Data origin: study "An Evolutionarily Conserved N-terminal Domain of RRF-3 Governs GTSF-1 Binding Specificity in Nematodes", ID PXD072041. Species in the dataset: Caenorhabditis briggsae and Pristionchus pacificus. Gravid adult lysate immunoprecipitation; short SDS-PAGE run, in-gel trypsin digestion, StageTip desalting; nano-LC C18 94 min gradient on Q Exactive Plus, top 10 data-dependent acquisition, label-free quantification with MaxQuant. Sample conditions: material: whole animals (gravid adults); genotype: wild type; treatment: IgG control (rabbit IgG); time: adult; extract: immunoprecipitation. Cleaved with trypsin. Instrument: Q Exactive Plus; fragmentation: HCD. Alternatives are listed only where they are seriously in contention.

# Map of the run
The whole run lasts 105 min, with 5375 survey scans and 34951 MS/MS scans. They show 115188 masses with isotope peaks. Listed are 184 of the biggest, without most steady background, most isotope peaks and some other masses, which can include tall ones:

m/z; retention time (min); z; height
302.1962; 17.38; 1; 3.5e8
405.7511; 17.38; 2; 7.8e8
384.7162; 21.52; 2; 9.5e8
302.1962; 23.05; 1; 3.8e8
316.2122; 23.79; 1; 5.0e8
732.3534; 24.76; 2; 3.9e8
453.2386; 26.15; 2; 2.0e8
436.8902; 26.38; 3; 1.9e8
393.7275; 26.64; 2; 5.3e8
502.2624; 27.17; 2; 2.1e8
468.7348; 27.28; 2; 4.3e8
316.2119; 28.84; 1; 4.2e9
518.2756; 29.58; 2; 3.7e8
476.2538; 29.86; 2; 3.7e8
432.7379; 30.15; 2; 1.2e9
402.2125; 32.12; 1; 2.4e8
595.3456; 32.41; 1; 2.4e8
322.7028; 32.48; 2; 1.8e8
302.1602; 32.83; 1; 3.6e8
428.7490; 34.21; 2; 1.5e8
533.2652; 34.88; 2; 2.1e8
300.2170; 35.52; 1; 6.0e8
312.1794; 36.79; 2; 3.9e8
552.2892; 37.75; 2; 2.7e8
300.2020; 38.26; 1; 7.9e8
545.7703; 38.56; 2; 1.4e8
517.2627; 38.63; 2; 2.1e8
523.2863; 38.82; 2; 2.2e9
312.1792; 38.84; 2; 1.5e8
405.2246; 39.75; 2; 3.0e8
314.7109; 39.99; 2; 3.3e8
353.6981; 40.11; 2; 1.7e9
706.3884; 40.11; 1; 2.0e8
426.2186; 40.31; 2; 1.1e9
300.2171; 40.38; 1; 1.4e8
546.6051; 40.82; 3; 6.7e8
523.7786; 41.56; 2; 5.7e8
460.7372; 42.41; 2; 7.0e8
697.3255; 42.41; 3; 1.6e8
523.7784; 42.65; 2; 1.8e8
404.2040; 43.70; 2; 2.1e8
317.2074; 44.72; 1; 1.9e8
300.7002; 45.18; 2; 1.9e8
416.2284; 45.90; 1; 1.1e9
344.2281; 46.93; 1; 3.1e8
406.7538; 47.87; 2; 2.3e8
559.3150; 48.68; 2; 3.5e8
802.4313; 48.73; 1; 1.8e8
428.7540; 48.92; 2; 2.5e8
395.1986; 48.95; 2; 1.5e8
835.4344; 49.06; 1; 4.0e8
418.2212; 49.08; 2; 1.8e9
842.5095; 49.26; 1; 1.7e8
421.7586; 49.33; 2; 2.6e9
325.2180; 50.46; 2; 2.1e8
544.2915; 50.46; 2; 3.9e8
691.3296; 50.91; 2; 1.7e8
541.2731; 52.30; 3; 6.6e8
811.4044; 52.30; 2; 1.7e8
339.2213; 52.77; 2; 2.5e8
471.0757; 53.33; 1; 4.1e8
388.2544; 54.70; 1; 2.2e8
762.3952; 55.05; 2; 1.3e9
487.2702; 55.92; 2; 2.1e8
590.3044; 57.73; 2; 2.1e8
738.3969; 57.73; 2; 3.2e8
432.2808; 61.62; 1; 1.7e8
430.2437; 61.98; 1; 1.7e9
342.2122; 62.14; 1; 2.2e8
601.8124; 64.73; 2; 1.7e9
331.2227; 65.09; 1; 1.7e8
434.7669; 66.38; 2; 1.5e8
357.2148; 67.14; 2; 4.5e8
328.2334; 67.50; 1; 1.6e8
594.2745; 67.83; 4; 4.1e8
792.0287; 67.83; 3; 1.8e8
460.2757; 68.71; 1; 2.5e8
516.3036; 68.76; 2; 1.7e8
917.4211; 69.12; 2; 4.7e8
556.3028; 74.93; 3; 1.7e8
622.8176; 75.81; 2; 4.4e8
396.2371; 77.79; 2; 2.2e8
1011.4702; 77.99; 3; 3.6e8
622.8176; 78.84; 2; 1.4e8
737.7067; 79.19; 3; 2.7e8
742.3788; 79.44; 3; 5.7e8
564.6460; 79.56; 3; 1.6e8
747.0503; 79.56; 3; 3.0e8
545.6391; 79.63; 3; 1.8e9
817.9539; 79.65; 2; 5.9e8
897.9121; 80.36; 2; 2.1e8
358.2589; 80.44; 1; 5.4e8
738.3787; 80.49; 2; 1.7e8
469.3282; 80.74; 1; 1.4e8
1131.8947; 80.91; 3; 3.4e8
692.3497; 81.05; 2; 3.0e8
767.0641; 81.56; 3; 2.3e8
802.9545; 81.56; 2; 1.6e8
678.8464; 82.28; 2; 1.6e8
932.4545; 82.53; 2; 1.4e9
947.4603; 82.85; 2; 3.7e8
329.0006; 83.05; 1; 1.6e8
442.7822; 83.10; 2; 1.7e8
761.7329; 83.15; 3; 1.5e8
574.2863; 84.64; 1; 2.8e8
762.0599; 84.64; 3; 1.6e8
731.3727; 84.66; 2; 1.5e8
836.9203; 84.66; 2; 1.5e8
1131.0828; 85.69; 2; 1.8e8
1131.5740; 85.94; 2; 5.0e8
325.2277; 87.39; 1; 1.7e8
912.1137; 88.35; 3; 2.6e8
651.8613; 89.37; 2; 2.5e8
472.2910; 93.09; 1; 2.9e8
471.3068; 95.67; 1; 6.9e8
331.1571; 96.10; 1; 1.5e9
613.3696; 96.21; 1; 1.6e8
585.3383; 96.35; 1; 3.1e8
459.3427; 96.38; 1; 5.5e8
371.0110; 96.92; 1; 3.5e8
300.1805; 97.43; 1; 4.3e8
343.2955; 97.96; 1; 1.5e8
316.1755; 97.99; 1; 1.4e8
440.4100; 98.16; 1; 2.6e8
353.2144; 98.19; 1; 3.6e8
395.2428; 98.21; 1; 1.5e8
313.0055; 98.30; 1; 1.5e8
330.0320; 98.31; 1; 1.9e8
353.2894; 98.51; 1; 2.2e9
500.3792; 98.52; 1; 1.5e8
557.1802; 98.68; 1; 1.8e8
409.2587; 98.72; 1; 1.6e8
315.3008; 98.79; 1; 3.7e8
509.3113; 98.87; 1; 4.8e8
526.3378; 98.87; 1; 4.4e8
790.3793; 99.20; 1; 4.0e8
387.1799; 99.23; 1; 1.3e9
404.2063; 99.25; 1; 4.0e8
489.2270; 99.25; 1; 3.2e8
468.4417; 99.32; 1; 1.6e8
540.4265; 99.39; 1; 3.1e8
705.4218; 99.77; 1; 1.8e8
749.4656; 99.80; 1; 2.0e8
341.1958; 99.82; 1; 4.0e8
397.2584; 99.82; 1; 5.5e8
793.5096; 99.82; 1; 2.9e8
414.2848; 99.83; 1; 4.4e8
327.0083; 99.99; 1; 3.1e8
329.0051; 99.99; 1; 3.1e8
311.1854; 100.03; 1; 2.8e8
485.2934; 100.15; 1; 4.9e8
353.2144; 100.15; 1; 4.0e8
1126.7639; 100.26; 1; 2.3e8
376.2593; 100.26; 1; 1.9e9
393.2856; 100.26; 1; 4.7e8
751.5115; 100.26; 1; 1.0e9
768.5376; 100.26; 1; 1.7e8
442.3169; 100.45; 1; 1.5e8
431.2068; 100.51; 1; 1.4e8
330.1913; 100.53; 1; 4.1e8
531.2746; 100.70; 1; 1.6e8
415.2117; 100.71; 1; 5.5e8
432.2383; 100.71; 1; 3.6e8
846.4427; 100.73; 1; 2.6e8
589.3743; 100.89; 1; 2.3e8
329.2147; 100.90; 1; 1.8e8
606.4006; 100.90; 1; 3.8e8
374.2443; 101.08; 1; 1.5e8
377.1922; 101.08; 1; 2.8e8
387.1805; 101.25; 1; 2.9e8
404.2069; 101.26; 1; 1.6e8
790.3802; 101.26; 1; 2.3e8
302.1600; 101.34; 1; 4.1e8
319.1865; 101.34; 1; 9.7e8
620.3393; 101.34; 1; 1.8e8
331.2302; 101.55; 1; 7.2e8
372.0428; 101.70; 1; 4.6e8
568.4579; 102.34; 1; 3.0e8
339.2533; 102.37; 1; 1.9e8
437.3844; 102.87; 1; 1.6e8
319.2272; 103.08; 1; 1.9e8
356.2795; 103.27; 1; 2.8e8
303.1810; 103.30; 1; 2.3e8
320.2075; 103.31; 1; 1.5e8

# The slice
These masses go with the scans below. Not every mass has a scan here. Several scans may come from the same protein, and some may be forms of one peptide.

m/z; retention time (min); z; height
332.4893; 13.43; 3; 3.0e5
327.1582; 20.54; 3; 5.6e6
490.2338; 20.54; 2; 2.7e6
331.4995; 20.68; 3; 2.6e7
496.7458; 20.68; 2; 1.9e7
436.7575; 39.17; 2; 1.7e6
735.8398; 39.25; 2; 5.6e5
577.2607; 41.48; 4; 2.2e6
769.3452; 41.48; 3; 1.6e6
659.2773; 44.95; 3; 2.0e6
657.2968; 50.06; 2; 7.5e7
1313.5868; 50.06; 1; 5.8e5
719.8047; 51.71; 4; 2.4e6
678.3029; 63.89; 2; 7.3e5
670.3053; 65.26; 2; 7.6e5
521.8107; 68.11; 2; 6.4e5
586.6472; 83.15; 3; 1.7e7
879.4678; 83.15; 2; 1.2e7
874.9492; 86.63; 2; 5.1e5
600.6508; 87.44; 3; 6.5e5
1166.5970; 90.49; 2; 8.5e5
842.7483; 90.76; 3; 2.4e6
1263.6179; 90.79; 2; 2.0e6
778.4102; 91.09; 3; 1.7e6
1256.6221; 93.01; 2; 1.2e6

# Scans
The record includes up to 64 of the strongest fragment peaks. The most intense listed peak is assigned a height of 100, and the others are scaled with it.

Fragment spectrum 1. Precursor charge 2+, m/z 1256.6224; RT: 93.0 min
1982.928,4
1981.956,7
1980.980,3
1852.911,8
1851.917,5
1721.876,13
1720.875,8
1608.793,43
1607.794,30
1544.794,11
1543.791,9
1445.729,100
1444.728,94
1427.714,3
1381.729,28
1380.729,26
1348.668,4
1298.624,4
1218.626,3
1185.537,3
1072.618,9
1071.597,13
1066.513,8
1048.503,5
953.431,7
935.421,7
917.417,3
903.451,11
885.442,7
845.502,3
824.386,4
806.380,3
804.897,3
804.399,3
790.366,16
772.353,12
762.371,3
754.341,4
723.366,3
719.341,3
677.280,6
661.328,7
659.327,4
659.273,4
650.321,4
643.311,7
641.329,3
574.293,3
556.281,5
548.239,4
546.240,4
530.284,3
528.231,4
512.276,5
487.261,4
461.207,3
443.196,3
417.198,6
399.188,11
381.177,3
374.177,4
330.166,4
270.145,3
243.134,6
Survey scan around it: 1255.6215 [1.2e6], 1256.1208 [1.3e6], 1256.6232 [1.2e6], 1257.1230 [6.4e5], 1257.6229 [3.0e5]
Peak identities: 845.502 = y7, 1071.597 = y9, 1218.626 = y10, 1444.728 = y12, 1607.794 = y13, 804.399 = y13^2+, 1720.875 = y14, 1851.917 = y15, 243.134 = b2, 330.166 = b3, 417.198 = b4, 530.284 = b5, 659.327 = b6, 790.366 = b7, 903.451 = b8, 1066.513 = b9, 1380.729 = y12-64, 1427.714 = y12-17, 1543.791 = y13-64, 399.188 = b4-18, 512.276 = b5-18, 772.353 = b7-18, 885.442 = b8-18, 1048.503 = b9-18, 762.371 = a7, 374.177 = internal IEM, 461.207 = internal SIEM, 487.261 = internal IEML, 804.897 = y13^2+ isotope, 1381.729 = y12-64 isotope, 1445.729 = y12 isotope, 1544.794 = y13-64 isotope, 1608.793 = y13 isotope, 1721.876 = y14 isotope, 1852.911 = y15 isotope
Call: IESSIEMLYPEM(+15.99)PETLEELLK as its M+2 isotope [98%]
From: Vit-6 (WBGene00278499, A0A2A6BXK3, Pristionchus pacificus)

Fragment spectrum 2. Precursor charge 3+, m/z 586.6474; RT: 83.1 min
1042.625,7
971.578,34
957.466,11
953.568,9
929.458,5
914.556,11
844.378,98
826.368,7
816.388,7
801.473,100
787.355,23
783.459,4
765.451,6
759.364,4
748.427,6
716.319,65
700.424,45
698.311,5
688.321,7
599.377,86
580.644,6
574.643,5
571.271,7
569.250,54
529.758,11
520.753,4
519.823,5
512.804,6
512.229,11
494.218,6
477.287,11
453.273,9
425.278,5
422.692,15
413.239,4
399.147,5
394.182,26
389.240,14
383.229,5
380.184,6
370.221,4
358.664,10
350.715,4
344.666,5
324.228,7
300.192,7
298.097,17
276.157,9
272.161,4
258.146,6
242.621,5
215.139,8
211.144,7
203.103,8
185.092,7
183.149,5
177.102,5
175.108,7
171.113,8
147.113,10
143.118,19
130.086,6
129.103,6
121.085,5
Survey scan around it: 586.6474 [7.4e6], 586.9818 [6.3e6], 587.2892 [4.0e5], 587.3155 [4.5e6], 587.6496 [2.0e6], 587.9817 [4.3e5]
Peak identities: 147.113 = y1, 276.157 = y2, 389.240 = y3, 599.377 = y5, 300.192 = y5^2+, 700.424 = y6, 350.715 = y6^2+, 801.473 = y7, 914.556 = y8, 971.578 = y9, 298.097 = b2, 399.147 = b3, 512.229 = b4, 569.250 = b5, 716.319 = b6, 358.664 = b6^2+, 787.355 = b7, 394.182 = b7^2+, 844.378 = b8, 422.692 = b8^2+, 957.466 = b9, 529.758 = b10^2+, 129.103 = y1-18, 130.086 = y1-17, 258.146 = y2-18, 783.459 = y7-18, 953.568 = y9-18, 477.287 = y9-18^2+, 512.804 = y10-18^2+, 494.218 = b4-18, 698.311 = b6-18, 826.368 = b8-18, 520.753 = b10-18^2+, 571.271 = b11-18^2+, 688.321 = a6, 759.364 = a7, 816.388 = a8, 580.644 = parent-18^3+, 143.118 = internal IG-28, 171.113 = internal IG, 175.108 = internal TT-28, 183.149 = internal PL-28, 185.092 = internal TT-18, 203.103 = internal TT, 211.144 = internal PL, 215.139 = internal TI, 272.161 = internal TIG, 324.228 = internal PLL, 413.239 = internal LTTP, 425.278 = internal TPLL, 453.273 = internal PLLE
Call: HC(+57.02)TIGFAGLTTPLLEK [99%]
From: Vit-6 (WBGene00278499, A0A2A6BXK3, Pristionchus pacificus)

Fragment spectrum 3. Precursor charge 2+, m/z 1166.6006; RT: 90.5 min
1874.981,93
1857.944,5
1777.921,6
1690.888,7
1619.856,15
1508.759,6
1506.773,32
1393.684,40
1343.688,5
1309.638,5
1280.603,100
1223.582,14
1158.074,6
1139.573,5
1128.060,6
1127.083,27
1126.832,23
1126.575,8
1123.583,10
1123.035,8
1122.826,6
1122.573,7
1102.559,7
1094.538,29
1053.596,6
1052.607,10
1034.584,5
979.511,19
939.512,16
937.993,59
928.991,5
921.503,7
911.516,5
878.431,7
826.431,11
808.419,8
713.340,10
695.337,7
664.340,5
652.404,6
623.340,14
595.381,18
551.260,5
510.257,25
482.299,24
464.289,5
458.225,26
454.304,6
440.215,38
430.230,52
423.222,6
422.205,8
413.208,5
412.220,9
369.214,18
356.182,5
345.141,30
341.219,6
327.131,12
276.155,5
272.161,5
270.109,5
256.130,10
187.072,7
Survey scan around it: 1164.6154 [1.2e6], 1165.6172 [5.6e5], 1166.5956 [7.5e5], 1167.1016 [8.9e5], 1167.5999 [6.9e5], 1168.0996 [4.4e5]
Peak identities: 276.155 = y2, 423.222 = y3, 510.257 = y4, 623.340 = y5, 979.511 = y8, 1094.538 = y9, 1223.582 = y10, 1280.603 = y11, 1393.684 = y12, 1506.773 = y13, 1619.856 = y14, 1690.888 = y15, 1777.921 = y16, 1874.981 = y17, 937.993 = y17^2+, 345.141 = b4, 458.225 = b5, 826.431 = b9, 939.512 = b10, 1052.607 = b11, 1857.944 = y17-17, 928.991 = y17-18^2+, 270.109 = b3-18, 327.131 = b4-18, 440.215 = b5-18, 695.337 = b8-18, 808.419 = b9-18, 921.503 = b10-18, 1034.584 = b11-18, 430.230 = a5, 911.516 = a10, 187.072 = internal EG, 256.130 = internal PSA, 272.161 = internal SAL, 369.214 = internal IPSA, 482.299 = internal PSALL, 595.381 = internal PSALLI
Call: GTEGIPSALLIGEN(+0.98)NLEISFEK [95%]
From: Vit-6 (WBGene00278499, A0A2A6BXK3, Pristionchus pacificus)

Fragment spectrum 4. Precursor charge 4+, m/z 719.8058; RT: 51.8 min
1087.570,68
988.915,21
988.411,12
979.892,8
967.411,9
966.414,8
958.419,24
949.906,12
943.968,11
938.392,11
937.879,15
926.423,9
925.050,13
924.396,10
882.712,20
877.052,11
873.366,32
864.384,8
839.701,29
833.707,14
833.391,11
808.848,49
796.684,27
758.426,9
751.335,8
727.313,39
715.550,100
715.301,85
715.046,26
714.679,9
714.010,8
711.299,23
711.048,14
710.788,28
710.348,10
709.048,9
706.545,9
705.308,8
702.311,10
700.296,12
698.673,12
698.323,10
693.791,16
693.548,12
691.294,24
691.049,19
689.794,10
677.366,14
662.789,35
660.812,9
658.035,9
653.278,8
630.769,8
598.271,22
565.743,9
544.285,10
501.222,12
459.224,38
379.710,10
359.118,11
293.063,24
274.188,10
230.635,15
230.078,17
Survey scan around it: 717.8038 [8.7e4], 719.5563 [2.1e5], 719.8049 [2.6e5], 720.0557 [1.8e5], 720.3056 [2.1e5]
Peak identities: 230.635 = y3^2+, 459.224 = y7^2+, 598.271 = y9^2+, 662.789 = y10^2+, 727.313 = y11^2+, 808.848 = y12^2+, 873.366 = y13^2+, 937.879 = y14^2+, 988.411 = y15^2+, 796.684 = y18^3+, 839.701 = y19^3+, 882.712 = y20^3+, 230.078 = b2, 359.118 = b3, 501.222 = b8^2+, 565.743 = b9^2+, 979.892 = b15^2+, 715.046 = parent-18^4+, 715.301 = parent-17^4+, 715.550 = parent-17^4+ isotope, 988.915 = y15^2+ isotope
Call: DNEEHFKTEEYEEYDVNEDERR as its M+1 isotope [99%]
From: Vit-6 (WBGene00278499, A0A2A6BXK3, Pristionchus pacificus)

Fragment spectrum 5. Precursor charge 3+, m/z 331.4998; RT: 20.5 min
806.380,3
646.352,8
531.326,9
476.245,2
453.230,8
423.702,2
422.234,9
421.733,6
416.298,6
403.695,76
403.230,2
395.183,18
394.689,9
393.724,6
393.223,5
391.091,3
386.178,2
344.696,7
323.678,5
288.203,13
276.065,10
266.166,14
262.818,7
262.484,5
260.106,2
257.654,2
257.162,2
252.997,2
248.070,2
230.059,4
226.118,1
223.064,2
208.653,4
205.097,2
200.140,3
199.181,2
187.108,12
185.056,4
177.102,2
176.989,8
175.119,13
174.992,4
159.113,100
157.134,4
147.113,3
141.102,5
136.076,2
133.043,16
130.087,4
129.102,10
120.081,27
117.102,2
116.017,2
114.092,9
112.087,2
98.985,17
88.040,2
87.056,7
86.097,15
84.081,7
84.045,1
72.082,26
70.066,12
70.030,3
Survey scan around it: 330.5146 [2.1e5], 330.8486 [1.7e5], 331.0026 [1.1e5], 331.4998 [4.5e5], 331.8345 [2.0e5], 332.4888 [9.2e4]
Peak identities: 175.119 = y1, 288.203 = y2, 416.298 = y3, 208.653 = y3^2+, 531.326 = y4, 266.166 = y4^2+, 646.352 = y5, 323.678 = y5^2+, 806.380 = y6, 403.695 = y6^2+, 453.230 = y7^2+, 187.108 = b2, 200.140 = y3-17^2+, 257.162 = y4-18^2+, 257.654 = y4-17^2+, 394.689 = y6-18^2+, 395.183 = y6-17^2+, 159.113 = a2, 248.070 = internal C(+57.02)D-28, 260.106 = internal VC(+57.02), 276.065 = internal C(+57.02)D, 391.091 = internal C(+57.02)DD, 72.082 = immonium V, 84.081 = immonium K-17, 86.097 = immonium L/I, 88.040 = immonium D, 112.087 = immonium R-17, 133.043 = immonium C(cam)
Call: SVC(+57.02)DDKLR [99%]
From: Vit-6 (WBGene00278499, A0A2A6BXK3, Pristionchus pacificus)

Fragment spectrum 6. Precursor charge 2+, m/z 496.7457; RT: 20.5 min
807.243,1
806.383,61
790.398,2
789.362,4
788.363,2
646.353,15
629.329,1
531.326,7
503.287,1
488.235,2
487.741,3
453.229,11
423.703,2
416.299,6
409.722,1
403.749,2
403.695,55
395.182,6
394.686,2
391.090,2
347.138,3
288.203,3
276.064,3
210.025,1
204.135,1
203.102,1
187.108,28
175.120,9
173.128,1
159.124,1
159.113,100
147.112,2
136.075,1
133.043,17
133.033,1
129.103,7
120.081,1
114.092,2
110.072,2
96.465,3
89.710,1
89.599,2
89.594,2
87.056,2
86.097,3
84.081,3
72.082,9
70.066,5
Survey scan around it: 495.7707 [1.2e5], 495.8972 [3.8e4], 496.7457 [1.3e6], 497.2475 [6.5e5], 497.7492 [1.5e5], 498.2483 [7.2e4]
Same neutral mass as scan 5, at another charge and at about the same time. The peaks in common include scan 5's y1, y2, y3, y4, y5, y6, y6^2+ and y7^2+.
Peak identities: 175.120 = y1, 288.203 = y2, 416.299 = y3, 531.326 = y4, 646.353 = y5, 806.383 = y6, 403.695 = y6^2+, 453.229 = y7^2+, 187.108 = b2, 347.138 = b3, 629.329 = y5-17, 789.362 = y6-17, 394.686 = y6-18^2+, 395.182 = y6-17^2+, 159.113 = a2, 487.741 = parent-18^2+, 488.235 = parent-17^2+, 276.064 = internal C(+57.02)D, 391.090 = internal C(+57.02)DD, 72.082 = immonium V, 84.081 = immonium K-17, 86.097 = immonium L/I, 133.043 = immonium C(cam)
Call: SVC(+57.02)DDKLR [99%]
From: Vit-6 (WBGene00278499, A0A2A6BXK3, Pristionchus pacificus)

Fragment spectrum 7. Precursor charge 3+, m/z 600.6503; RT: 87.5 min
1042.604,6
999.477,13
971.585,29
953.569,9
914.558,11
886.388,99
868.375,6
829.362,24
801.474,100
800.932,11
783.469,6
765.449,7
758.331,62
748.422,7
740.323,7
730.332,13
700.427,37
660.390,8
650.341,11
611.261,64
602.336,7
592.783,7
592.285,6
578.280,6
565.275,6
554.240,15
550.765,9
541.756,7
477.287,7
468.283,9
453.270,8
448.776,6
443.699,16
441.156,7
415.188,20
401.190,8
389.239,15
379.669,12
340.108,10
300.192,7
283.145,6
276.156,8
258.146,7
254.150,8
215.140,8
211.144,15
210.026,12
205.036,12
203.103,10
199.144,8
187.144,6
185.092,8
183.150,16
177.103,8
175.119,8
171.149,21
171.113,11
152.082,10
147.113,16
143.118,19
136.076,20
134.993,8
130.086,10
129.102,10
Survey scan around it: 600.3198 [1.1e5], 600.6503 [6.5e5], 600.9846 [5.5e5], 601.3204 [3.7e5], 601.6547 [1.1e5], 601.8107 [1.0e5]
Relative to scan 2, the neutral mass is about 42.01 Da heavier. The peaks in common include that scan's y1, y2, y3, y5^2+, y6, y7, y8 and y9. Shifted by that mass: that scan's b2 to 340.108, b3 to 441.156, b4 to 554.240, b5 to 611.261, b6 to 758.331.
Peak identities: 147.113 = y1, 276.156 = y2, 389.239 = y3, 300.192 = y5^2+, 700.427 = y6, 801.474 = y7, 914.558 = y8, 971.585 = y9, 340.108 = b2, 441.156 = b3, 554.240 = b4, 611.261 = b5, 758.331 = b6, 379.669 = b6^2+, 829.362 = b7, 415.188 = b7^2+, 886.388 = b8, 443.699 = b8^2+, 999.477 = b9, 550.765 = b10^2+, 129.102 = y1-18, 130.086 = y1-17, 258.146 = y2-18, 783.469 = y7-18, 448.776 = y8-18^2+, 953.569 = y9-18, 477.287 = y9-18^2+, 740.323 = b6-18, 868.375 = b8-18, 541.756 = b10-18^2+, 592.285 = b11-18^2+, 152.082 = a1, 730.332 = a6, 143.118 = internal IG-28, 171.113 = internal IG, 183.150 = internal PL-28, 185.092 = internal TT-18, 187.144 = internal TI-28, 203.103 = internal TT, 211.144 = internal PL, 215.140 = internal TI, 453.270 = internal PLLE, 592.783 = b11-18^2+ isotope
Call: (+42.01)-HC(+57.02)TIGFAGLTTPLLEK [75%]
From: Vit-6 (WBGene00278499, A0A2A6BXK3, Pristionchus pacificus), if the peptide is right

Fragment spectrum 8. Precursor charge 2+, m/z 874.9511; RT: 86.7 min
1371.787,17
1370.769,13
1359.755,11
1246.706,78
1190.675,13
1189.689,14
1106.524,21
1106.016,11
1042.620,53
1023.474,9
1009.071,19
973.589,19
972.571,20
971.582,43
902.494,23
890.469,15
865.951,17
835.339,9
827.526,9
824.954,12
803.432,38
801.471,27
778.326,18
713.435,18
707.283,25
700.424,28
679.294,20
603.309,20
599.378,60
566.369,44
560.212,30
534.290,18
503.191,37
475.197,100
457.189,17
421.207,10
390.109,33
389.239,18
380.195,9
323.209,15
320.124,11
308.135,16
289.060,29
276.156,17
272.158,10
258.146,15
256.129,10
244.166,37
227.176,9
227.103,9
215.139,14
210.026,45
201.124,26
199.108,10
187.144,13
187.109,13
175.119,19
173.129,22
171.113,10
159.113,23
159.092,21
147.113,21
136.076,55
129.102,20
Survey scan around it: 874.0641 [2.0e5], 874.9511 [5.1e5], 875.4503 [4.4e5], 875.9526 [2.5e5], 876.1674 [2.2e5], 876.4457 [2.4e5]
Compared with scan 2, the neutral mass is about 9.03 Da lighter. Recurring here: that scan's y1, y2, y3, y5, y6, y7 and y9. Moved by the same mass: scan 2's b2 to 289.060, b3 to 390.109, b4 to 503.191, b5 to 560.212, b6 to 707.283.
Peak identities: 147.113 = y1, 276.156 = y2, 389.239 = y3, 599.378 = y5, 700.424 = y6, 801.471 = y7, 971.582 = y9, 1042.620 = y10, 1189.689 = y11, 1246.706 = y12, 289.060 = b2, 390.109 = b3, 503.191 = b4, 560.212 = b5, 707.283 = b6, 778.326 = b7, 835.339 = b8, 129.102 = y1-18, 258.146 = y2-18, 475.197 = a4, 865.951 = parent-18^2+
Call: HC(+47.98)TIGFAGLTTPLLEK [90%]
From: Vit-6 (WBGene00278499, A0A2A6BXK3, Pristionchus pacificus)

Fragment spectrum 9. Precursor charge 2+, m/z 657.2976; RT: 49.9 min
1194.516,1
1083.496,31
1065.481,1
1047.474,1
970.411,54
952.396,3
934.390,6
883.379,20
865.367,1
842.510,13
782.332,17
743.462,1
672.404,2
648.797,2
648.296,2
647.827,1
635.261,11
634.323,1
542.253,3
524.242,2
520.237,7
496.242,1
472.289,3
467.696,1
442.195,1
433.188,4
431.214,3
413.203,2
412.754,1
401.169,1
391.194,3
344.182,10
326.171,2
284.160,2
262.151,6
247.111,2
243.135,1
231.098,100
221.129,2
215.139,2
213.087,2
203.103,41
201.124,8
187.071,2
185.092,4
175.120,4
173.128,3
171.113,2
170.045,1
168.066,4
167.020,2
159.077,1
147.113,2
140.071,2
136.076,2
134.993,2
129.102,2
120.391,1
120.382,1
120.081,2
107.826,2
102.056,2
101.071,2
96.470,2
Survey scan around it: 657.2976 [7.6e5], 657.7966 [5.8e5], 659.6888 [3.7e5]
Peak identities: 175.120 = y1, 262.151 = y2, 391.194 = y3, 520.237 = y4, 635.261 = y5, 782.332 = y6, 883.379 = y7, 442.195 = y7^2+, 970.411 = y8, 1083.496 = y9, 542.253 = y9^2+, 231.098 = b2, 344.182 = b3, 431.214 = b4, 865.367 = y7-18, 433.188 = y7-18^2+, 952.396 = y8-18, 1065.481 = y9-18, 213.087 = b2-18, 326.171 = b3-18, 413.203 = b4-18, 203.103 = a2, 648.296 = parent-18^2+, 173.128 = internal IS-28, 201.124 = internal IS, 215.139 = internal EI-28, 243.135 = internal EI, 102.056 = immonium E, 120.081 = immonium F, 648.797 = parent-18^2+ isotope
Call: TEISTFDEESR [99%]
From: Vit-6 (WBGene00278499, A0A2A6BXK3, Pristionchus pacificus)

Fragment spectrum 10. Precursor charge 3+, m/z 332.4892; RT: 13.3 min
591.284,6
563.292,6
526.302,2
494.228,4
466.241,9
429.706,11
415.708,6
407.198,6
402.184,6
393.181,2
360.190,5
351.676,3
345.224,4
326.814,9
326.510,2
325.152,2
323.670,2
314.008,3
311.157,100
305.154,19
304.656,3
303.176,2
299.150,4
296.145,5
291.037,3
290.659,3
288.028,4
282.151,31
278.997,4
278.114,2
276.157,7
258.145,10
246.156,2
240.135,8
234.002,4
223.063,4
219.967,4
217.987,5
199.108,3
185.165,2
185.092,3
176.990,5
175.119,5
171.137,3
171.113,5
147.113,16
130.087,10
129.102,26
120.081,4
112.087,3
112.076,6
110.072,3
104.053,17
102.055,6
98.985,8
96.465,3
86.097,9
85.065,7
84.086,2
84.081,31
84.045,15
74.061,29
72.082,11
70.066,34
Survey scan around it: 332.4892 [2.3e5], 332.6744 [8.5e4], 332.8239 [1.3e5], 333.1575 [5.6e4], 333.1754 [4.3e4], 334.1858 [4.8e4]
Peak identities: 147.113 = y1, 74.061 = y1^2+, 276.157 = y2, 407.198 = y3, 494.228 = y4, 591.284 = y5, 296.145 = y5^2+, 360.190 = y6^2+, 129.102 = y1-18, 130.087 = y1-17, 258.145 = y2-18, 351.676 = y6-17^2+, 415.708 = y7-18^2+, 311.157 = parent-64^3+, 326.814 = parent-17^3+, 70.066 = immonium P, 84.045 = immonium E-18, 84.081 = immonium K-17, 102.055 = immonium E, 104.053 = immonium M
Call: M(+15.99)EKPSMEK [99%]
From: Vit-6 (WBGene00278499, A0A2A6BXK3, Pristionchus pacificus)

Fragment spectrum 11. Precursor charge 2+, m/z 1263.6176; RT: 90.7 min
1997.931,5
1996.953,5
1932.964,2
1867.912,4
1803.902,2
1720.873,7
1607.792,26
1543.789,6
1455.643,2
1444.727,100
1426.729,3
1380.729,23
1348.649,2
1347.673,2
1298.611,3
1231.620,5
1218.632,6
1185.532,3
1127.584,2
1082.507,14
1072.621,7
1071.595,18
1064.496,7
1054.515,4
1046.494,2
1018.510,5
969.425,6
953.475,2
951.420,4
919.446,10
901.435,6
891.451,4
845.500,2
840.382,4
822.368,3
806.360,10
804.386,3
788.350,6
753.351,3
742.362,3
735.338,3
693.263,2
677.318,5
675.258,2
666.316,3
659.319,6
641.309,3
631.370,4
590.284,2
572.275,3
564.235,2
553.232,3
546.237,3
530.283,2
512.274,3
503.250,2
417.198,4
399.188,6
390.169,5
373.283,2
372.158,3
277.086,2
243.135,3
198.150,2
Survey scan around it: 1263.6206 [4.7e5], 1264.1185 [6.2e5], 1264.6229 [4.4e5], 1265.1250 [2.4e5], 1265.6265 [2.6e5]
Peak identities: 373.283 = y3, 631.370 = y5, 845.500 = y7, 1071.595 = y9, 1218.632 = y10, 1347.673 = y11, 1444.727 = y12, 1607.792 = y13, 1720.873 = y14, 1867.912 = y15, 1996.953 = y16, 243.135 = b2, 417.198 = b4, 530.283 = b5, 659.319 = b6, 806.360 = b7, 919.446 = b8, 1082.507 = b9, 1455.643 = b12, 1380.729 = y12-64, 1426.729 = y12-18, 1543.789 = y13-64, 1803.902 = y15-64, 1932.964 = y16-64, 399.188 = b4-18, 512.274 = b5-18, 641.309 = b6-18, 742.362 = b7-64, 788.350 = b7-18, 901.435 = b8-18, 1018.510 = b9-64, 1064.496 = b9-18, 891.451 = a8, 1054.515 = a9, 1231.620 = parent-64^2+, 277.086 = internal EM(+15.99), 372.158 = internal IEM(+15.99)-18, 390.169 = internal IEM(+15.99), 503.250 = internal IEM(+15.99)L, 553.232 = internal EM(+15.99)LY
Call: IESSIEM(+15.99)LYPEM(+15.99)PETLEELLK [99%]
From: Vit-6 (WBGene00278499, A0A2A6BXK3, Pristionchus pacificus)

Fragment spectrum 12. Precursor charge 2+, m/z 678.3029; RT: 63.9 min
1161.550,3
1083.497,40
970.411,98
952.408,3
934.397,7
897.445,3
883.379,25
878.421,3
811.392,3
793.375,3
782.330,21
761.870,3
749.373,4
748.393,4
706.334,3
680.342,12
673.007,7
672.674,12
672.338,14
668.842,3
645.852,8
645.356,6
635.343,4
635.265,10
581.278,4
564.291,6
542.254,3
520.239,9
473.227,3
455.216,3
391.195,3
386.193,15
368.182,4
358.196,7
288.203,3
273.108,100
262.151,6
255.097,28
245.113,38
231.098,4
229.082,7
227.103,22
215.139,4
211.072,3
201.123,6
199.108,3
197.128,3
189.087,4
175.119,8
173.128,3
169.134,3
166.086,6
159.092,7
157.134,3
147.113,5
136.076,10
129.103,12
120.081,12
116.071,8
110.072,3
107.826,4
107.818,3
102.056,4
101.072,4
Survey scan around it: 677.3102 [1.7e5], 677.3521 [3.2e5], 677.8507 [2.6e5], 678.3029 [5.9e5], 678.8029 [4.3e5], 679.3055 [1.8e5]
Relative to scan 9, the neutral mass is about 42.01 Da heavier. Shared peaks include that scan's y3, y4, y5, y6, y7, y8, y9 and y9^2+. Moved by the same mass: scan 9's b2 to 273.108, b3 to 386.193, b4 to 473.227.
Peak identities: 175.119 = y1, 262.151 = y2, 391.195 = y3, 520.239 = y4, 635.265 = y5, 782.330 = y6, 883.379 = y7, 970.411 = y8, 1083.497 = y9, 542.254 = y9^2+, 273.108 = b2, 386.193 = b3, 473.227 = b4, 952.408 = y8-18, 255.097 = b2-18, 368.182 = b3-18, 455.216 = b4-18, 116.071 = a1, 245.113 = a2, 358.196 = a3, 173.128 = internal IS-28, 189.087 = internal ST, 201.123 = internal IS, 102.056 = immonium E, 120.081 = immonium F
Call: (+42.01)-TEISTFDEESR [60%]
From: Vit-6 (WBGene00278499, A0A2A6BXK3, Pristionchus pacificus), if the peptide is right

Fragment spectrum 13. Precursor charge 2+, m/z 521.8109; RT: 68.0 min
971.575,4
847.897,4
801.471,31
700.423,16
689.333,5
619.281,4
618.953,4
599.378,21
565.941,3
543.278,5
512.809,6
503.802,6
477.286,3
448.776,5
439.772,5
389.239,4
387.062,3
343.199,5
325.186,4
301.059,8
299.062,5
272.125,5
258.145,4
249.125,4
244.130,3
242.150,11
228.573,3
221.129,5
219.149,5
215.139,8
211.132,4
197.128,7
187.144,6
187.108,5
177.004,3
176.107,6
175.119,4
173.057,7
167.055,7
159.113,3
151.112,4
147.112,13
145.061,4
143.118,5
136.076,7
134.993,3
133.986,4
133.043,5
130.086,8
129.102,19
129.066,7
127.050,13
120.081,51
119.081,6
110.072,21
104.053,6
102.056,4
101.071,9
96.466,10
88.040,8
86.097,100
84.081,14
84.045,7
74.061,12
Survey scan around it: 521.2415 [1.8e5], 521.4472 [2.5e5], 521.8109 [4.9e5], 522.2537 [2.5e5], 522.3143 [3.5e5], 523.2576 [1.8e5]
Relative to scan 2, this peptide measures about 715.31 Da lighter. The peaks in common include that scan's y1, y3, y5, y6, y7 and y9. Moved by the same mass: scan 2's b8 to 129.066 (b2 here), b9 to 242.150 (b3 here).
Peak identities: 147.112 = y1, 389.239 = y3, 599.378 = y5, 700.423 = y6, 801.471 = y7, 971.575 = y9, 129.066 = b2, 242.150 = b3, 343.199 = b4, 129.102 = y1-18, 130.086 = y1-17, 258.145 = y2-18, 448.776 = y8-18^2+, 477.286 = y9-18^2+, 325.186 = b4-18, 101.071 = a2, 512.809 = parent-18^2+, 187.144 = internal LT-28, 197.128 = internal LT-18, 215.139 = internal LT, 74.061 = immonium T, 84.045 = immonium E-18, 84.081 = immonium K-17, 86.097 = immonium L/I, 102.056 = immonium E
Call: AGLTTPLLEK [99%]
From: Vit-6 (WBGene00278499, A0A2A6BXK3, Pristionchus pacificus)

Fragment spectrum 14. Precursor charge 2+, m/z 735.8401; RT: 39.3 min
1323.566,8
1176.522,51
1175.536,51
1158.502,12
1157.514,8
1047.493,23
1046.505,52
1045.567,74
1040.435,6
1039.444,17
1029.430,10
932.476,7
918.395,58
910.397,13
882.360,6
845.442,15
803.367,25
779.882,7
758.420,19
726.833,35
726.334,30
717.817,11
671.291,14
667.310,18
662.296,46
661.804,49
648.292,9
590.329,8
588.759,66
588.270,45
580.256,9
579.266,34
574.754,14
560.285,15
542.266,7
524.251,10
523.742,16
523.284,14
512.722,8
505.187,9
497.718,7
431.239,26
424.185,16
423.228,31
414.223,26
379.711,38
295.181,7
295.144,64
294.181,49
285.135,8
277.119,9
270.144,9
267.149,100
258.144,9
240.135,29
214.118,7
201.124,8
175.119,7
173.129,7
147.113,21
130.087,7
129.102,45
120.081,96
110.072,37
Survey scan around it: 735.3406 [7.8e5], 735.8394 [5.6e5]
Peak identities: 147.113 = y1, 294.181 = y2, 431.239 = y3, 560.285 = y4, 803.367 = y6, 918.395 = y7, 1046.505 = y8, 523.742 = y8^2+, 1175.536 = y9, 588.270 = y9^2+, 661.804 = y10^2+, 295.144 = b2, 424.185 = b3, 667.310 = b5, 910.397 = b7, 1039.444 = b8, 588.759 = b9^2+, 1323.566 = b10, 662.296 = b10^2+, 129.102 = y1-18, 130.087 = y1-17, 542.266 = y4-18, 1157.514 = y9-18, 579.266 = y9-18^2+, 1158.502 = b9-18, 267.149 = a2, 726.334 = parent-18^2+, 726.833 = parent-17^2+, 240.135 = internal EK-18, 258.144 = internal EK, 277.119 = internal FE, 285.135 = internal HF, 110.072 = immonium H, 120.081 = immonium F
Call: FFEKDNEEHFK as its M+1 isotope [99%]
From: Vit-6 (WBGene00278499, A0A2A6BXK3, Pristionchus pacificus)

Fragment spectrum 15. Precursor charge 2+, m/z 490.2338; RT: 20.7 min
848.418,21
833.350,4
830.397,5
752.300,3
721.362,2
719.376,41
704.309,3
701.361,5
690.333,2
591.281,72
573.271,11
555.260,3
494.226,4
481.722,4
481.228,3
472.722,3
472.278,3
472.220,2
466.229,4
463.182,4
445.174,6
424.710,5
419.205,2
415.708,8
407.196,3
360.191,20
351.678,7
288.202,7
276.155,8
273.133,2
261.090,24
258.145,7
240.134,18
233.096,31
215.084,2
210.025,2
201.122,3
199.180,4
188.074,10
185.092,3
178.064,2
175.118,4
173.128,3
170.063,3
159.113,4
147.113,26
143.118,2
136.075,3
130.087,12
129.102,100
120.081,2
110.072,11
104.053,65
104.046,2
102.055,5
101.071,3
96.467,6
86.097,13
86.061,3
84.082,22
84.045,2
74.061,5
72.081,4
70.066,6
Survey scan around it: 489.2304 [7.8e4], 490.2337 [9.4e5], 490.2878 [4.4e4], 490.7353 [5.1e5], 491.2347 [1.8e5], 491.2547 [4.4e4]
Relative to scan 10, this peptide measures about 15.99 Da lighter. Shared peaks include that scan's y1, y2, y3, y4, y5 and y6^2+.
Peak identities: 147.113 = y1, 276.155 = y2, 407.196 = y3, 494.226 = y4, 591.281 = y5, 719.376 = y6, 360.191 = y6^2+, 848.418 = y7, 424.710 = y7^2+, 261.090 = b2, 573.271 = b5, 704.309 = b6, 833.350 = b7, 129.102 = y1-18, 130.087 = y1-17, 258.145 = y2-18, 701.361 = y6-18, 351.678 = y6-17^2+, 415.708 = y7-18^2+, 555.260 = b5-18, 233.096 = a2, 481.228 = parent-18^2+, 481.722 = parent-17^2+, 185.092 = internal PS, 445.174 = internal PSME, 70.066 = immonium P, 84.045 = immonium E-18, 84.082 = immonium K-17, 102.055 = immonium E, 104.053 = immonium M
Call: MEKPSMEK [99%]
From: Vit-6 (WBGene00278499, A0A2A6BXK3, Pristionchus pacificus)

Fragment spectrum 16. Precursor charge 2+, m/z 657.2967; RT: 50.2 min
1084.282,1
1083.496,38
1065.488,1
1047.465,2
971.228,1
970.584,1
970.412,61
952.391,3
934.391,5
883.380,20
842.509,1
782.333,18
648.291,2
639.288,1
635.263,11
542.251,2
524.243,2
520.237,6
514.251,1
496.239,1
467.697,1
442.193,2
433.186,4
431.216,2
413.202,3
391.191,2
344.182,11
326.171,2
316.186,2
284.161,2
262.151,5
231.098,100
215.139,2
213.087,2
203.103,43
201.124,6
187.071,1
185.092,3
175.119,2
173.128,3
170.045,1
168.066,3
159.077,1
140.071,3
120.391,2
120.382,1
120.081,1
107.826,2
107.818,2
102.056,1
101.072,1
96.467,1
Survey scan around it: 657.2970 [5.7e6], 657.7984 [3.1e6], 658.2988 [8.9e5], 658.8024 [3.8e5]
Same precursor as scan 9 and at about the same time. Shared peaks include that scan's y4, y5, y6, y7, y7^2+, y8, y9 and y9^2+.
Peak identities: 175.119 = y1, 262.151 = y2, 391.191 = y3, 520.237 = y4, 635.263 = y5, 782.333 = y6, 883.380 = y7, 442.193 = y7^2+, 970.412 = y8, 1083.496 = y9, 542.251 = y9^2+, 231.098 = b2, 344.182 = b3, 431.216 = b4, 433.186 = y7-18^2+, 1065.488 = y9-18, 213.087 = b2-18, 326.171 = b3-18, 413.202 = b4-18, 514.251 = b5-18, 203.103 = a2, 316.186 = a3, 648.291 = parent-18^2+, 173.128 = internal IS-28, 201.124 = internal IS, 102.056 = immonium E, 120.081 = immonium F
Call: TEISTFDEESR [99%]
From: Vit-6 (WBGene00278499, A0A2A6BXK3, Pristionchus pacificus)

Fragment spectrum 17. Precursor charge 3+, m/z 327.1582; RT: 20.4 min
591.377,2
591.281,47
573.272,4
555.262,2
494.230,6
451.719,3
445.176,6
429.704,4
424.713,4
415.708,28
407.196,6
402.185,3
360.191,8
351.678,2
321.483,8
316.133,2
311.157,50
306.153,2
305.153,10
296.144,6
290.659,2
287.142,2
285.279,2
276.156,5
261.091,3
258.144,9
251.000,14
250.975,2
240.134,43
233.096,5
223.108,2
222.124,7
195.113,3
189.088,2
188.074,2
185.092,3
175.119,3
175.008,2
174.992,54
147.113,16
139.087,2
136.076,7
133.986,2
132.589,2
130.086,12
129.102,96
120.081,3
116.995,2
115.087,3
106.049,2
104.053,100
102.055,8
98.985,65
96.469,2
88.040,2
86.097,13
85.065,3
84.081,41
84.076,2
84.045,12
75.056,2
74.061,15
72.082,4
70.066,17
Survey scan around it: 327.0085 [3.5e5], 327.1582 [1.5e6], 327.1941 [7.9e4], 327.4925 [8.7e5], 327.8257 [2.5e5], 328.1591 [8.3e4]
The same neutral mass as scan 15, in a different charge state and at about the same time. Recurring here: scan 15's b5, y1, y2, y3, y4, y5, y6^2+ and y7^2+.
Peak identities: 147.113 = y1, 74.061 = y1^2+, 276.156 = y2, 407.196 = y3, 494.230 = y4, 591.281 = y5, 296.144 = y5^2+, 360.191 = y6^2+, 424.713 = y7^2+, 261.091 = b2, 573.272 = b5, 287.142 = b5^2+, 129.102 = y1-18, 130.086 = y1-17, 258.144 = y2-18, 351.678 = y6-17^2+, 415.708 = y7-18^2+, 555.262 = b5-18, 233.096 = a2, 321.483 = parent-17^3+, 316.133 = internal PSM, 445.176 = internal PSME, 70.066 = immonium P, 84.045 = immonium E-18, 84.081 = immonium K-17, 102.055 = immonium E, 104.053 = immonium M
Call: MEKPSMEK [99%]
From: Vit-6 (WBGene00278499, A0A2A6BXK3, Pristionchus pacificus)

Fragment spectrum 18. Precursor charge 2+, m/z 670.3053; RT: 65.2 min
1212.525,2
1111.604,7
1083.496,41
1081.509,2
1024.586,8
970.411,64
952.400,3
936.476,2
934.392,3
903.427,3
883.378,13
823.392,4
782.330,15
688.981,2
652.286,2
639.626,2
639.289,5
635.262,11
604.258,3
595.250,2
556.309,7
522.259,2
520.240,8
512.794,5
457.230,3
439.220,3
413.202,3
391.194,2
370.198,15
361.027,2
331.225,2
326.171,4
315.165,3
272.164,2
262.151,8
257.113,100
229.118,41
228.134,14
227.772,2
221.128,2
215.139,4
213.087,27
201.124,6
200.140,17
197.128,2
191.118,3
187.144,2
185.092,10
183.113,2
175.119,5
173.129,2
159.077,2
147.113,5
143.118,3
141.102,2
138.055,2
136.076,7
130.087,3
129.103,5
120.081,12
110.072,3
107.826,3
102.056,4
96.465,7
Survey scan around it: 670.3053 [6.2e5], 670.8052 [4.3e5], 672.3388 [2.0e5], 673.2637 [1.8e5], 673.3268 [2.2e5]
Relative to scan 9, this peptide measures about 26.02 Da heavier. The peaks in common include that scan's y2, y3, y4, y5, y6, y7, y8 and y9. Shifted by that mass: that scan's b2 to 257.113, b3 to 370.198, b4 to 457.230.
Peak identities: 175.119 = y1, 262.151 = y2, 391.194 = y3, 520.240 = y4, 635.262 = y5, 782.330 = y6, 883.378 = y7, 970.411 = y8, 1083.496 = y9, 257.113 = b2, 370.198 = b3, 457.230 = b4, 952.400 = y8-18, 439.220 = b4-18, 229.118 = a2, 173.129 = internal IS-28, 183.113 = internal IS-18, 201.124 = internal IS, 102.056 = immonium E, 120.081 = immonium F
Call: (+26.02)-TEISTFDEESR [70%]
From: Vit-6 (WBGene00278499, A0A2A6BXK3, Pristionchus pacificus), if the peptide is right

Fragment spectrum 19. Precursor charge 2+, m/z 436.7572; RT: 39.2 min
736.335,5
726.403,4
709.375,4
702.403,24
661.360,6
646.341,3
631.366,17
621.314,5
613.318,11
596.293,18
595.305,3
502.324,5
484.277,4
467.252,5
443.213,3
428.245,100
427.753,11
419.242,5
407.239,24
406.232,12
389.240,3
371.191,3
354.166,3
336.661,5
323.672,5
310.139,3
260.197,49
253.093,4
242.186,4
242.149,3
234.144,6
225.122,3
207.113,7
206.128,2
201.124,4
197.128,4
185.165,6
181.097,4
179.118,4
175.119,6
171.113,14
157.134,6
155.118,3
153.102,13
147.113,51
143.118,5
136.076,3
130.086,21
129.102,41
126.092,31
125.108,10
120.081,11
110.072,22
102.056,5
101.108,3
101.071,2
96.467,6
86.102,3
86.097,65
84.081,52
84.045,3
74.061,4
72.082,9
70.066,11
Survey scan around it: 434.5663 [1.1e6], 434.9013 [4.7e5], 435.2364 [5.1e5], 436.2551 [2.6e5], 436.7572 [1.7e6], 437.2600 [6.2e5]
Peak identities: 147.113 = y1, 260.197 = y2, 389.240 = y3, 502.324 = y4, 631.366 = y5, 702.403 = y6, 171.113 = b1, 242.149 = b2, 371.191 = b3, 484.277 = b4, 613.318 = b5, 726.403 = b6, 129.102 = y1-18, 130.086 = y1-17, 242.186 = y2-18, 225.122 = b2-17, 354.166 = b3-17, 467.252 = b4-17, 595.305 = b5-18, 596.293 = b5-17, 709.375 = b6-17, 143.118 = a1, 427.753 = parent-18^2+, 428.245 = parent-17^2+, 443.213 = internal AELE, 84.045 = immonium E-18, 84.081 = immonium K-17, 86.097 = immonium L/I, 101.108 = immonium K, 102.056 = immonium E
Call: (+42.01)-KAELELK [90%]
From: Vit-6 (WBGene00278499, A0A2A6BXK3, Pristionchus pacificus)

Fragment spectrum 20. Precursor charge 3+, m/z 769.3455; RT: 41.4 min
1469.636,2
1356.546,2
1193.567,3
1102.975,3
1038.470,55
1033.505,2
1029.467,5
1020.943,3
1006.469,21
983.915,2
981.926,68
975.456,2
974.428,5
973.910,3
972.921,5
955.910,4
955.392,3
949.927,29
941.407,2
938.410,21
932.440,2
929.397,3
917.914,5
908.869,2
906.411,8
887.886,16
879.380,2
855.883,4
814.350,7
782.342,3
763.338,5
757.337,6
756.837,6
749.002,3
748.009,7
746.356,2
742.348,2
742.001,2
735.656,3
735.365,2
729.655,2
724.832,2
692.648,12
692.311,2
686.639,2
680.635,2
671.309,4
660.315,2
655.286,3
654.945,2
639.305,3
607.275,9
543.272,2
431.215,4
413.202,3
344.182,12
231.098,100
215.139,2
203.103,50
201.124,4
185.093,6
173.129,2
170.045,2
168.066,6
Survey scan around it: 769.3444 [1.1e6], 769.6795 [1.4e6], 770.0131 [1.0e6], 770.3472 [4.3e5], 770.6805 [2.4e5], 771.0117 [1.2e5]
Relative to scan 9, the neutral mass is about 992.43 Da heavier. Shared peaks include scan 9's b2, b3 and b4. Shifted by that mass, divided by the ion's charge: that scan's y7^2+ to 938.410 (y15^2+ here), y9^2+ to 1038.470 (y17^2+ here).
Peak identities: 607.275 = y5, 735.365 = y6, 692.311 = y11^2+, 756.837 = y12^2+, 814.350 = y13^2+, 887.886 = y14^2+, 938.410 = y15^2+, 981.926 = y16^2+, 1038.470 = y17^2+, 692.648 = y17^3+, 231.098 = b2, 344.182 = b3, 431.215 = b4, 660.315 = y11-64^2+, 855.883 = y14-64^2+, 879.380 = y14-17^2+, 906.411 = y15-64^2+, 929.397 = y15-18^2+, 949.927 = y16-64^2+, 972.921 = y16-18^2+, 1006.469 = y17-64^2+, 1029.467 = y17-18^2+, 413.202 = b4-18, 203.103 = a2, 748.009 = parent-64^3+, 763.338 = parent-18^3+, 173.129 = internal IS-28, 185.093 = internal PS, 201.124 = internal IS, 757.337 = y12^2+ isotope
Call: TEISTFDEESRM(+15.99)EKPSM(+15.99)EK [99%]
From: Vit-6 (WBGene00278499, A0A2A6BXK3, Pristionchus pacificus)

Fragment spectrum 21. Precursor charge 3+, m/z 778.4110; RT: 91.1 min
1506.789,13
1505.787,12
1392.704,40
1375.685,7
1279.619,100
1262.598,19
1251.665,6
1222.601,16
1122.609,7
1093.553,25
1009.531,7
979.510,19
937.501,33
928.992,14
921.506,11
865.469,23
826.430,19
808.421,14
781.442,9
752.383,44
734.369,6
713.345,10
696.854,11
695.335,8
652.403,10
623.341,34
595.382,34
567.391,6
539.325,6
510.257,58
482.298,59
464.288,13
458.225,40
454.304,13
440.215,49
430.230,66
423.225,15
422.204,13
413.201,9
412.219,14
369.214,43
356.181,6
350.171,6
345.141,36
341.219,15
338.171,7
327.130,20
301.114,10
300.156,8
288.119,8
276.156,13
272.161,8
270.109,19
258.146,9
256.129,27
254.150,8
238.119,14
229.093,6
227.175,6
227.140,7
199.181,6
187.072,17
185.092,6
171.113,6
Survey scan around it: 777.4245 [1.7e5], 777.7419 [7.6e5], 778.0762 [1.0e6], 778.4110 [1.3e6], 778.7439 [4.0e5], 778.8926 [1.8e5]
Peak identities: 276.156 = y2, 423.225 = y3, 510.257 = y4, 623.341 = y5, 752.383 = y6, 865.469 = y7, 979.510 = y8, 1093.553 = y9, 1222.601 = y10, 1279.619 = y11, 1392.704 = y12, 696.854 = y12^2+, 1505.787 = y13, 937.501 = y17^2+, 288.119 = b3, 345.141 = b4, 458.225 = b5, 713.345 = b8, 826.430 = b9, 258.146 = y2-18, 734.369 = y6-18, 1262.598 = y11-17, 1375.685 = y12-17, 928.992 = y17-17^2+, 270.109 = b3-18, 327.130 = b4-18, 440.215 = b5-18, 695.335 = b8-18, 808.421 = b9-18, 921.506 = b10-18, 430.230 = a5, 171.113 = internal GI, 185.092 = internal PS, 187.072 = internal EG, 199.181 = internal LL-28, 227.175 = internal LL, 229.093 = internal NN, 238.119 = internal PSA-18, 254.150 = internal SAL-18, 256.129 = internal PSA, 272.161 = internal SAL, 300.156 = internal EGI, 301.114 = internal GEN, 369.214 = internal IPSA, 482.298 = internal PSALL, 595.382 = internal PSALLI, 1506.789 = y13 isotope
Call: GTEGIPSALLIGENNLEISFEK as its M+2 isotope [98%]
From: Vit-6 (WBGene00278499, A0A2A6BXK3, Pristionchus pacificus)

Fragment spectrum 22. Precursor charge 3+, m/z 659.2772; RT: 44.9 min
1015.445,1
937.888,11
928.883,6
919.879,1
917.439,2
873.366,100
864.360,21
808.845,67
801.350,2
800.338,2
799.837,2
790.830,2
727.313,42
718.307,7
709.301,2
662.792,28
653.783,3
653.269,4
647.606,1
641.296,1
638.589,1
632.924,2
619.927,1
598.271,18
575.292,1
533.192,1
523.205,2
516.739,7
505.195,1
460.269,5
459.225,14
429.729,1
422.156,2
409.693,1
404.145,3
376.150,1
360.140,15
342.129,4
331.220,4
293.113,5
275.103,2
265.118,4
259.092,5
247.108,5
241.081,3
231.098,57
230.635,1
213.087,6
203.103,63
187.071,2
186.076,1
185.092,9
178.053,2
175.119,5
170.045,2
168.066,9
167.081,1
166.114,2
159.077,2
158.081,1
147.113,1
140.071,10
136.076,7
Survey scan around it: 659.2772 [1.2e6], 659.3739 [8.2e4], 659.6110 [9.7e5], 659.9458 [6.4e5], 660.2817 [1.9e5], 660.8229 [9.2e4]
Peak identities: 175.119 = y1, 331.220 = y2, 166.114 = y2^2+, 230.635 = y3^2+, 575.292 = y4, 409.693 = y6^2+, 917.439 = y7, 459.225 = y7^2+, 516.739 = y8^2+, 598.271 = y9^2+, 662.792 = y10^2+, 727.313 = y11^2+, 808.845 = y12^2+, 873.366 = y13^2+, 937.888 = y14^2+, 231.098 = b2, 360.140 = b3, 523.205 = b4, 801.350 = y6-17, 1015.445 = y8-17, 653.783 = y10-18^2+, 718.307 = y11-18^2+, 799.837 = y12-18^2+, 800.338 = y12-17^2+, 864.360 = y13-18^2+, 928.883 = y14-18^2+, 213.087 = b2-18, 342.129 = b3-18, 505.195 = b4-18, 203.103 = a2, 653.269 = parent-18^3+, 241.081 = internal EE-18, 259.092 = internal EE, 265.118 = internal EY-28, 275.103 = internal EY-18, 293.113 = internal EY, 404.145 = internal EEY-18, 422.156 = internal EEY, 136.076 = immonium Y
Call: TEEYEEYDVNEDERR [99%]
From: Vit-6 (WBGene00278499, A0A2A6BXK3, Pristionchus pacificus)

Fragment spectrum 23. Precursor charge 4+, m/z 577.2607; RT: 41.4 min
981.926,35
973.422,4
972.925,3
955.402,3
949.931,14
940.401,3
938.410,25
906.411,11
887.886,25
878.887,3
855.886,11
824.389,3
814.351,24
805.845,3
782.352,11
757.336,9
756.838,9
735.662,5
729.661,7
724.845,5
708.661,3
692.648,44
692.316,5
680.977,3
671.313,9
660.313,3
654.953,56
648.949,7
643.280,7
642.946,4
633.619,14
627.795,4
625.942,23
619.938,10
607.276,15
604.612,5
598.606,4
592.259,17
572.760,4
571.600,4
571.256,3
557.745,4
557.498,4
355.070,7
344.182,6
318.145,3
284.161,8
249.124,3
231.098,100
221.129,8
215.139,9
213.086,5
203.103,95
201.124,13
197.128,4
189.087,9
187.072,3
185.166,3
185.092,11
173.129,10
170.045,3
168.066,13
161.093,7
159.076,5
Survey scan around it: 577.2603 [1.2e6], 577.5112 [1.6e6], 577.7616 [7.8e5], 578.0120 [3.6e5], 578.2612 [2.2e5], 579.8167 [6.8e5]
The same neutral mass as scan 20, in a different charge state and at about the same time. Shared peaks include scan 20's y5, y11^2+, y12^2+, y13^2+, y14^2+, y15^2+, y16^2+ and y17^3+.
Peak identities: 607.276 = y5, 627.795 = y10^2+, 692.316 = y11^2+, 756.838 = y12^2+, 814.351 = y13^2+, 887.886 = y14^2+, 592.259 = y14^3+, 938.410 = y15^2+, 625.942 = y15^3+, 981.926 = y16^2+, 654.953 = y16^3+, 692.648 = y17^3+, 735.662 = y18^3+, 231.098 = b2, 344.182 = b3, 660.313 = y11-64^2+, 782.352 = y13-64^2+, 805.845 = y13-17^2+, 855.886 = y14-64^2+, 878.887 = y14-18^2+, 906.411 = y15-64^2+, 949.931 = y16-64^2+, 972.925 = y16-18^2+, 213.086 = b2-18, 203.103 = a2, 572.760 = parent-18^4+, 161.093 = internal ST-28, 173.129 = internal IS-28, 185.092 = internal PS, 189.087 = internal ST, 201.124 = internal IS, 221.129 = internal TF-28, 249.124 = internal TF, 757.336 = y12^2+ isotope, 973.422 = y16-18^2+ isotope
Call: TEISTFDEESRM(+15.99)EKPSM(+15.99)EK [99%]
From: Vit-6 (WBGene00278499, A0A2A6BXK3, Pristionchus pacificus)

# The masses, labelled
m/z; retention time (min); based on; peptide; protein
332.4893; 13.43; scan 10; M(+15.99)EKPSMEK; Vit-6 (A0A2A6BXK3)
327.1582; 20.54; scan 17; MEKPSMEK; Vit-6 (A0A2A6BXK3)
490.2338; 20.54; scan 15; MEKPSMEK; Vit-6 (A0A2A6BXK3)
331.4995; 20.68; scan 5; SVC(+57.02)DDKLR; Vit-6 (A0A2A6BXK3)
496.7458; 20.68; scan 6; SVC(+57.02)DDKLR; Vit-6 (A0A2A6BXK3)
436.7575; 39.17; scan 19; (+42.01)-KAELELK; Vit-6 (A0A2A6BXK3)
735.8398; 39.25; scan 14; FFEKDNEEHFK as its M+1 isotope; Vit-6 (A0A2A6BXK3)
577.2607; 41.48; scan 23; TEISTFDEESRM(+15.99)EKPSM(+15.99)EK; Vit-6 (A0A2A6BXK3)
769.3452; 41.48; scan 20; TEISTFDEESRM(+15.99)EKPSM(+15.99)EK; Vit-6 (A0A2A6BXK3)
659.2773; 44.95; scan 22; TEEYEEYDVNEDERR; Vit-6 (A0A2A6BXK3)
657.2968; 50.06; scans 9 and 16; TEISTFDEESR; Vit-6 (A0A2A6BXK3)
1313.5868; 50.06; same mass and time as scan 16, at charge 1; TEISTFDEESR; Vit-6 (A0A2A6BXK3)
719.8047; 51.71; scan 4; DNEEHFKTEEYEEYDVNEDERR as its M+1 isotope; Vit-6 (A0A2A6BXK3)
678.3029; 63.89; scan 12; (+42.01)-TEISTFDEESR (uncertain); Vit-6 (A0A2A6BXK3), if the peptide is right
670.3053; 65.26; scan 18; (+26.02)-TEISTFDEESR (uncertain); Vit-6 (A0A2A6BXK3), if the peptide is right
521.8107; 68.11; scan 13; AGLTTPLLEK; Vit-6 (A0A2A6BXK3)
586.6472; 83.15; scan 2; HC(+57.02)TIGFAGLTTPLLEK; Vit-6 (A0A2A6BXK3)
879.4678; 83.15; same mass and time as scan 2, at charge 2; HC(+57.02)TIGFAGLTTPLLEK; Vit-6 (A0A2A6BXK3)
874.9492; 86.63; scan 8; HC(+47.98)TIGFAGLTTPLLEK; Vit-6 (A0A2A6BXK3)
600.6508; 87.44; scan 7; (+42.01)-HC(+57.02)TIGFAGLTTPLLEK (uncertain); Vit-6 (A0A2A6BXK3), if the peptide is right
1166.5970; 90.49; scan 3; GTEGIPSALLIGEN(+0.98)NLEISFEK; Vit-6 (A0A2A6BXK3)
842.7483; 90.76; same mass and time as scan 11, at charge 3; IESSIEM(+15.99)LYPEM(+15.99)PETLEELLK; Vit-6 (A0A2A6BXK3)
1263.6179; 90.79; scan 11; IESSIEM(+15.99)LYPEM(+15.99)PETLEELLK; Vit-6 (A0A2A6BXK3)
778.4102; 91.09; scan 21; GTEGIPSALLIGENNLEISFEK as its M+2 isotope; Vit-6 (A0A2A6BXK3)
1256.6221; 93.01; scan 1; IESSIEMLYPEM(+15.99)PETLEELLK as its M+2 isotope; Vit-6 (A0A2A6BXK3)

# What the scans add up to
- Scans 1, 2, 3, 4, 5, 6, 8, 9, 10, 11, 13, 14, 15, 16, 17, 19, 20, 21, 22 and 23: 12 peptides of Vit-6 (WBGene00278499, A0A2A6BXK3, Pristionchus pacificus). These scans cover residues 1061-1082, 1094-1138, 1172-1202 and 1209-1229 of its 1720 residues. Scans 7, 12 and 18 may belong here too.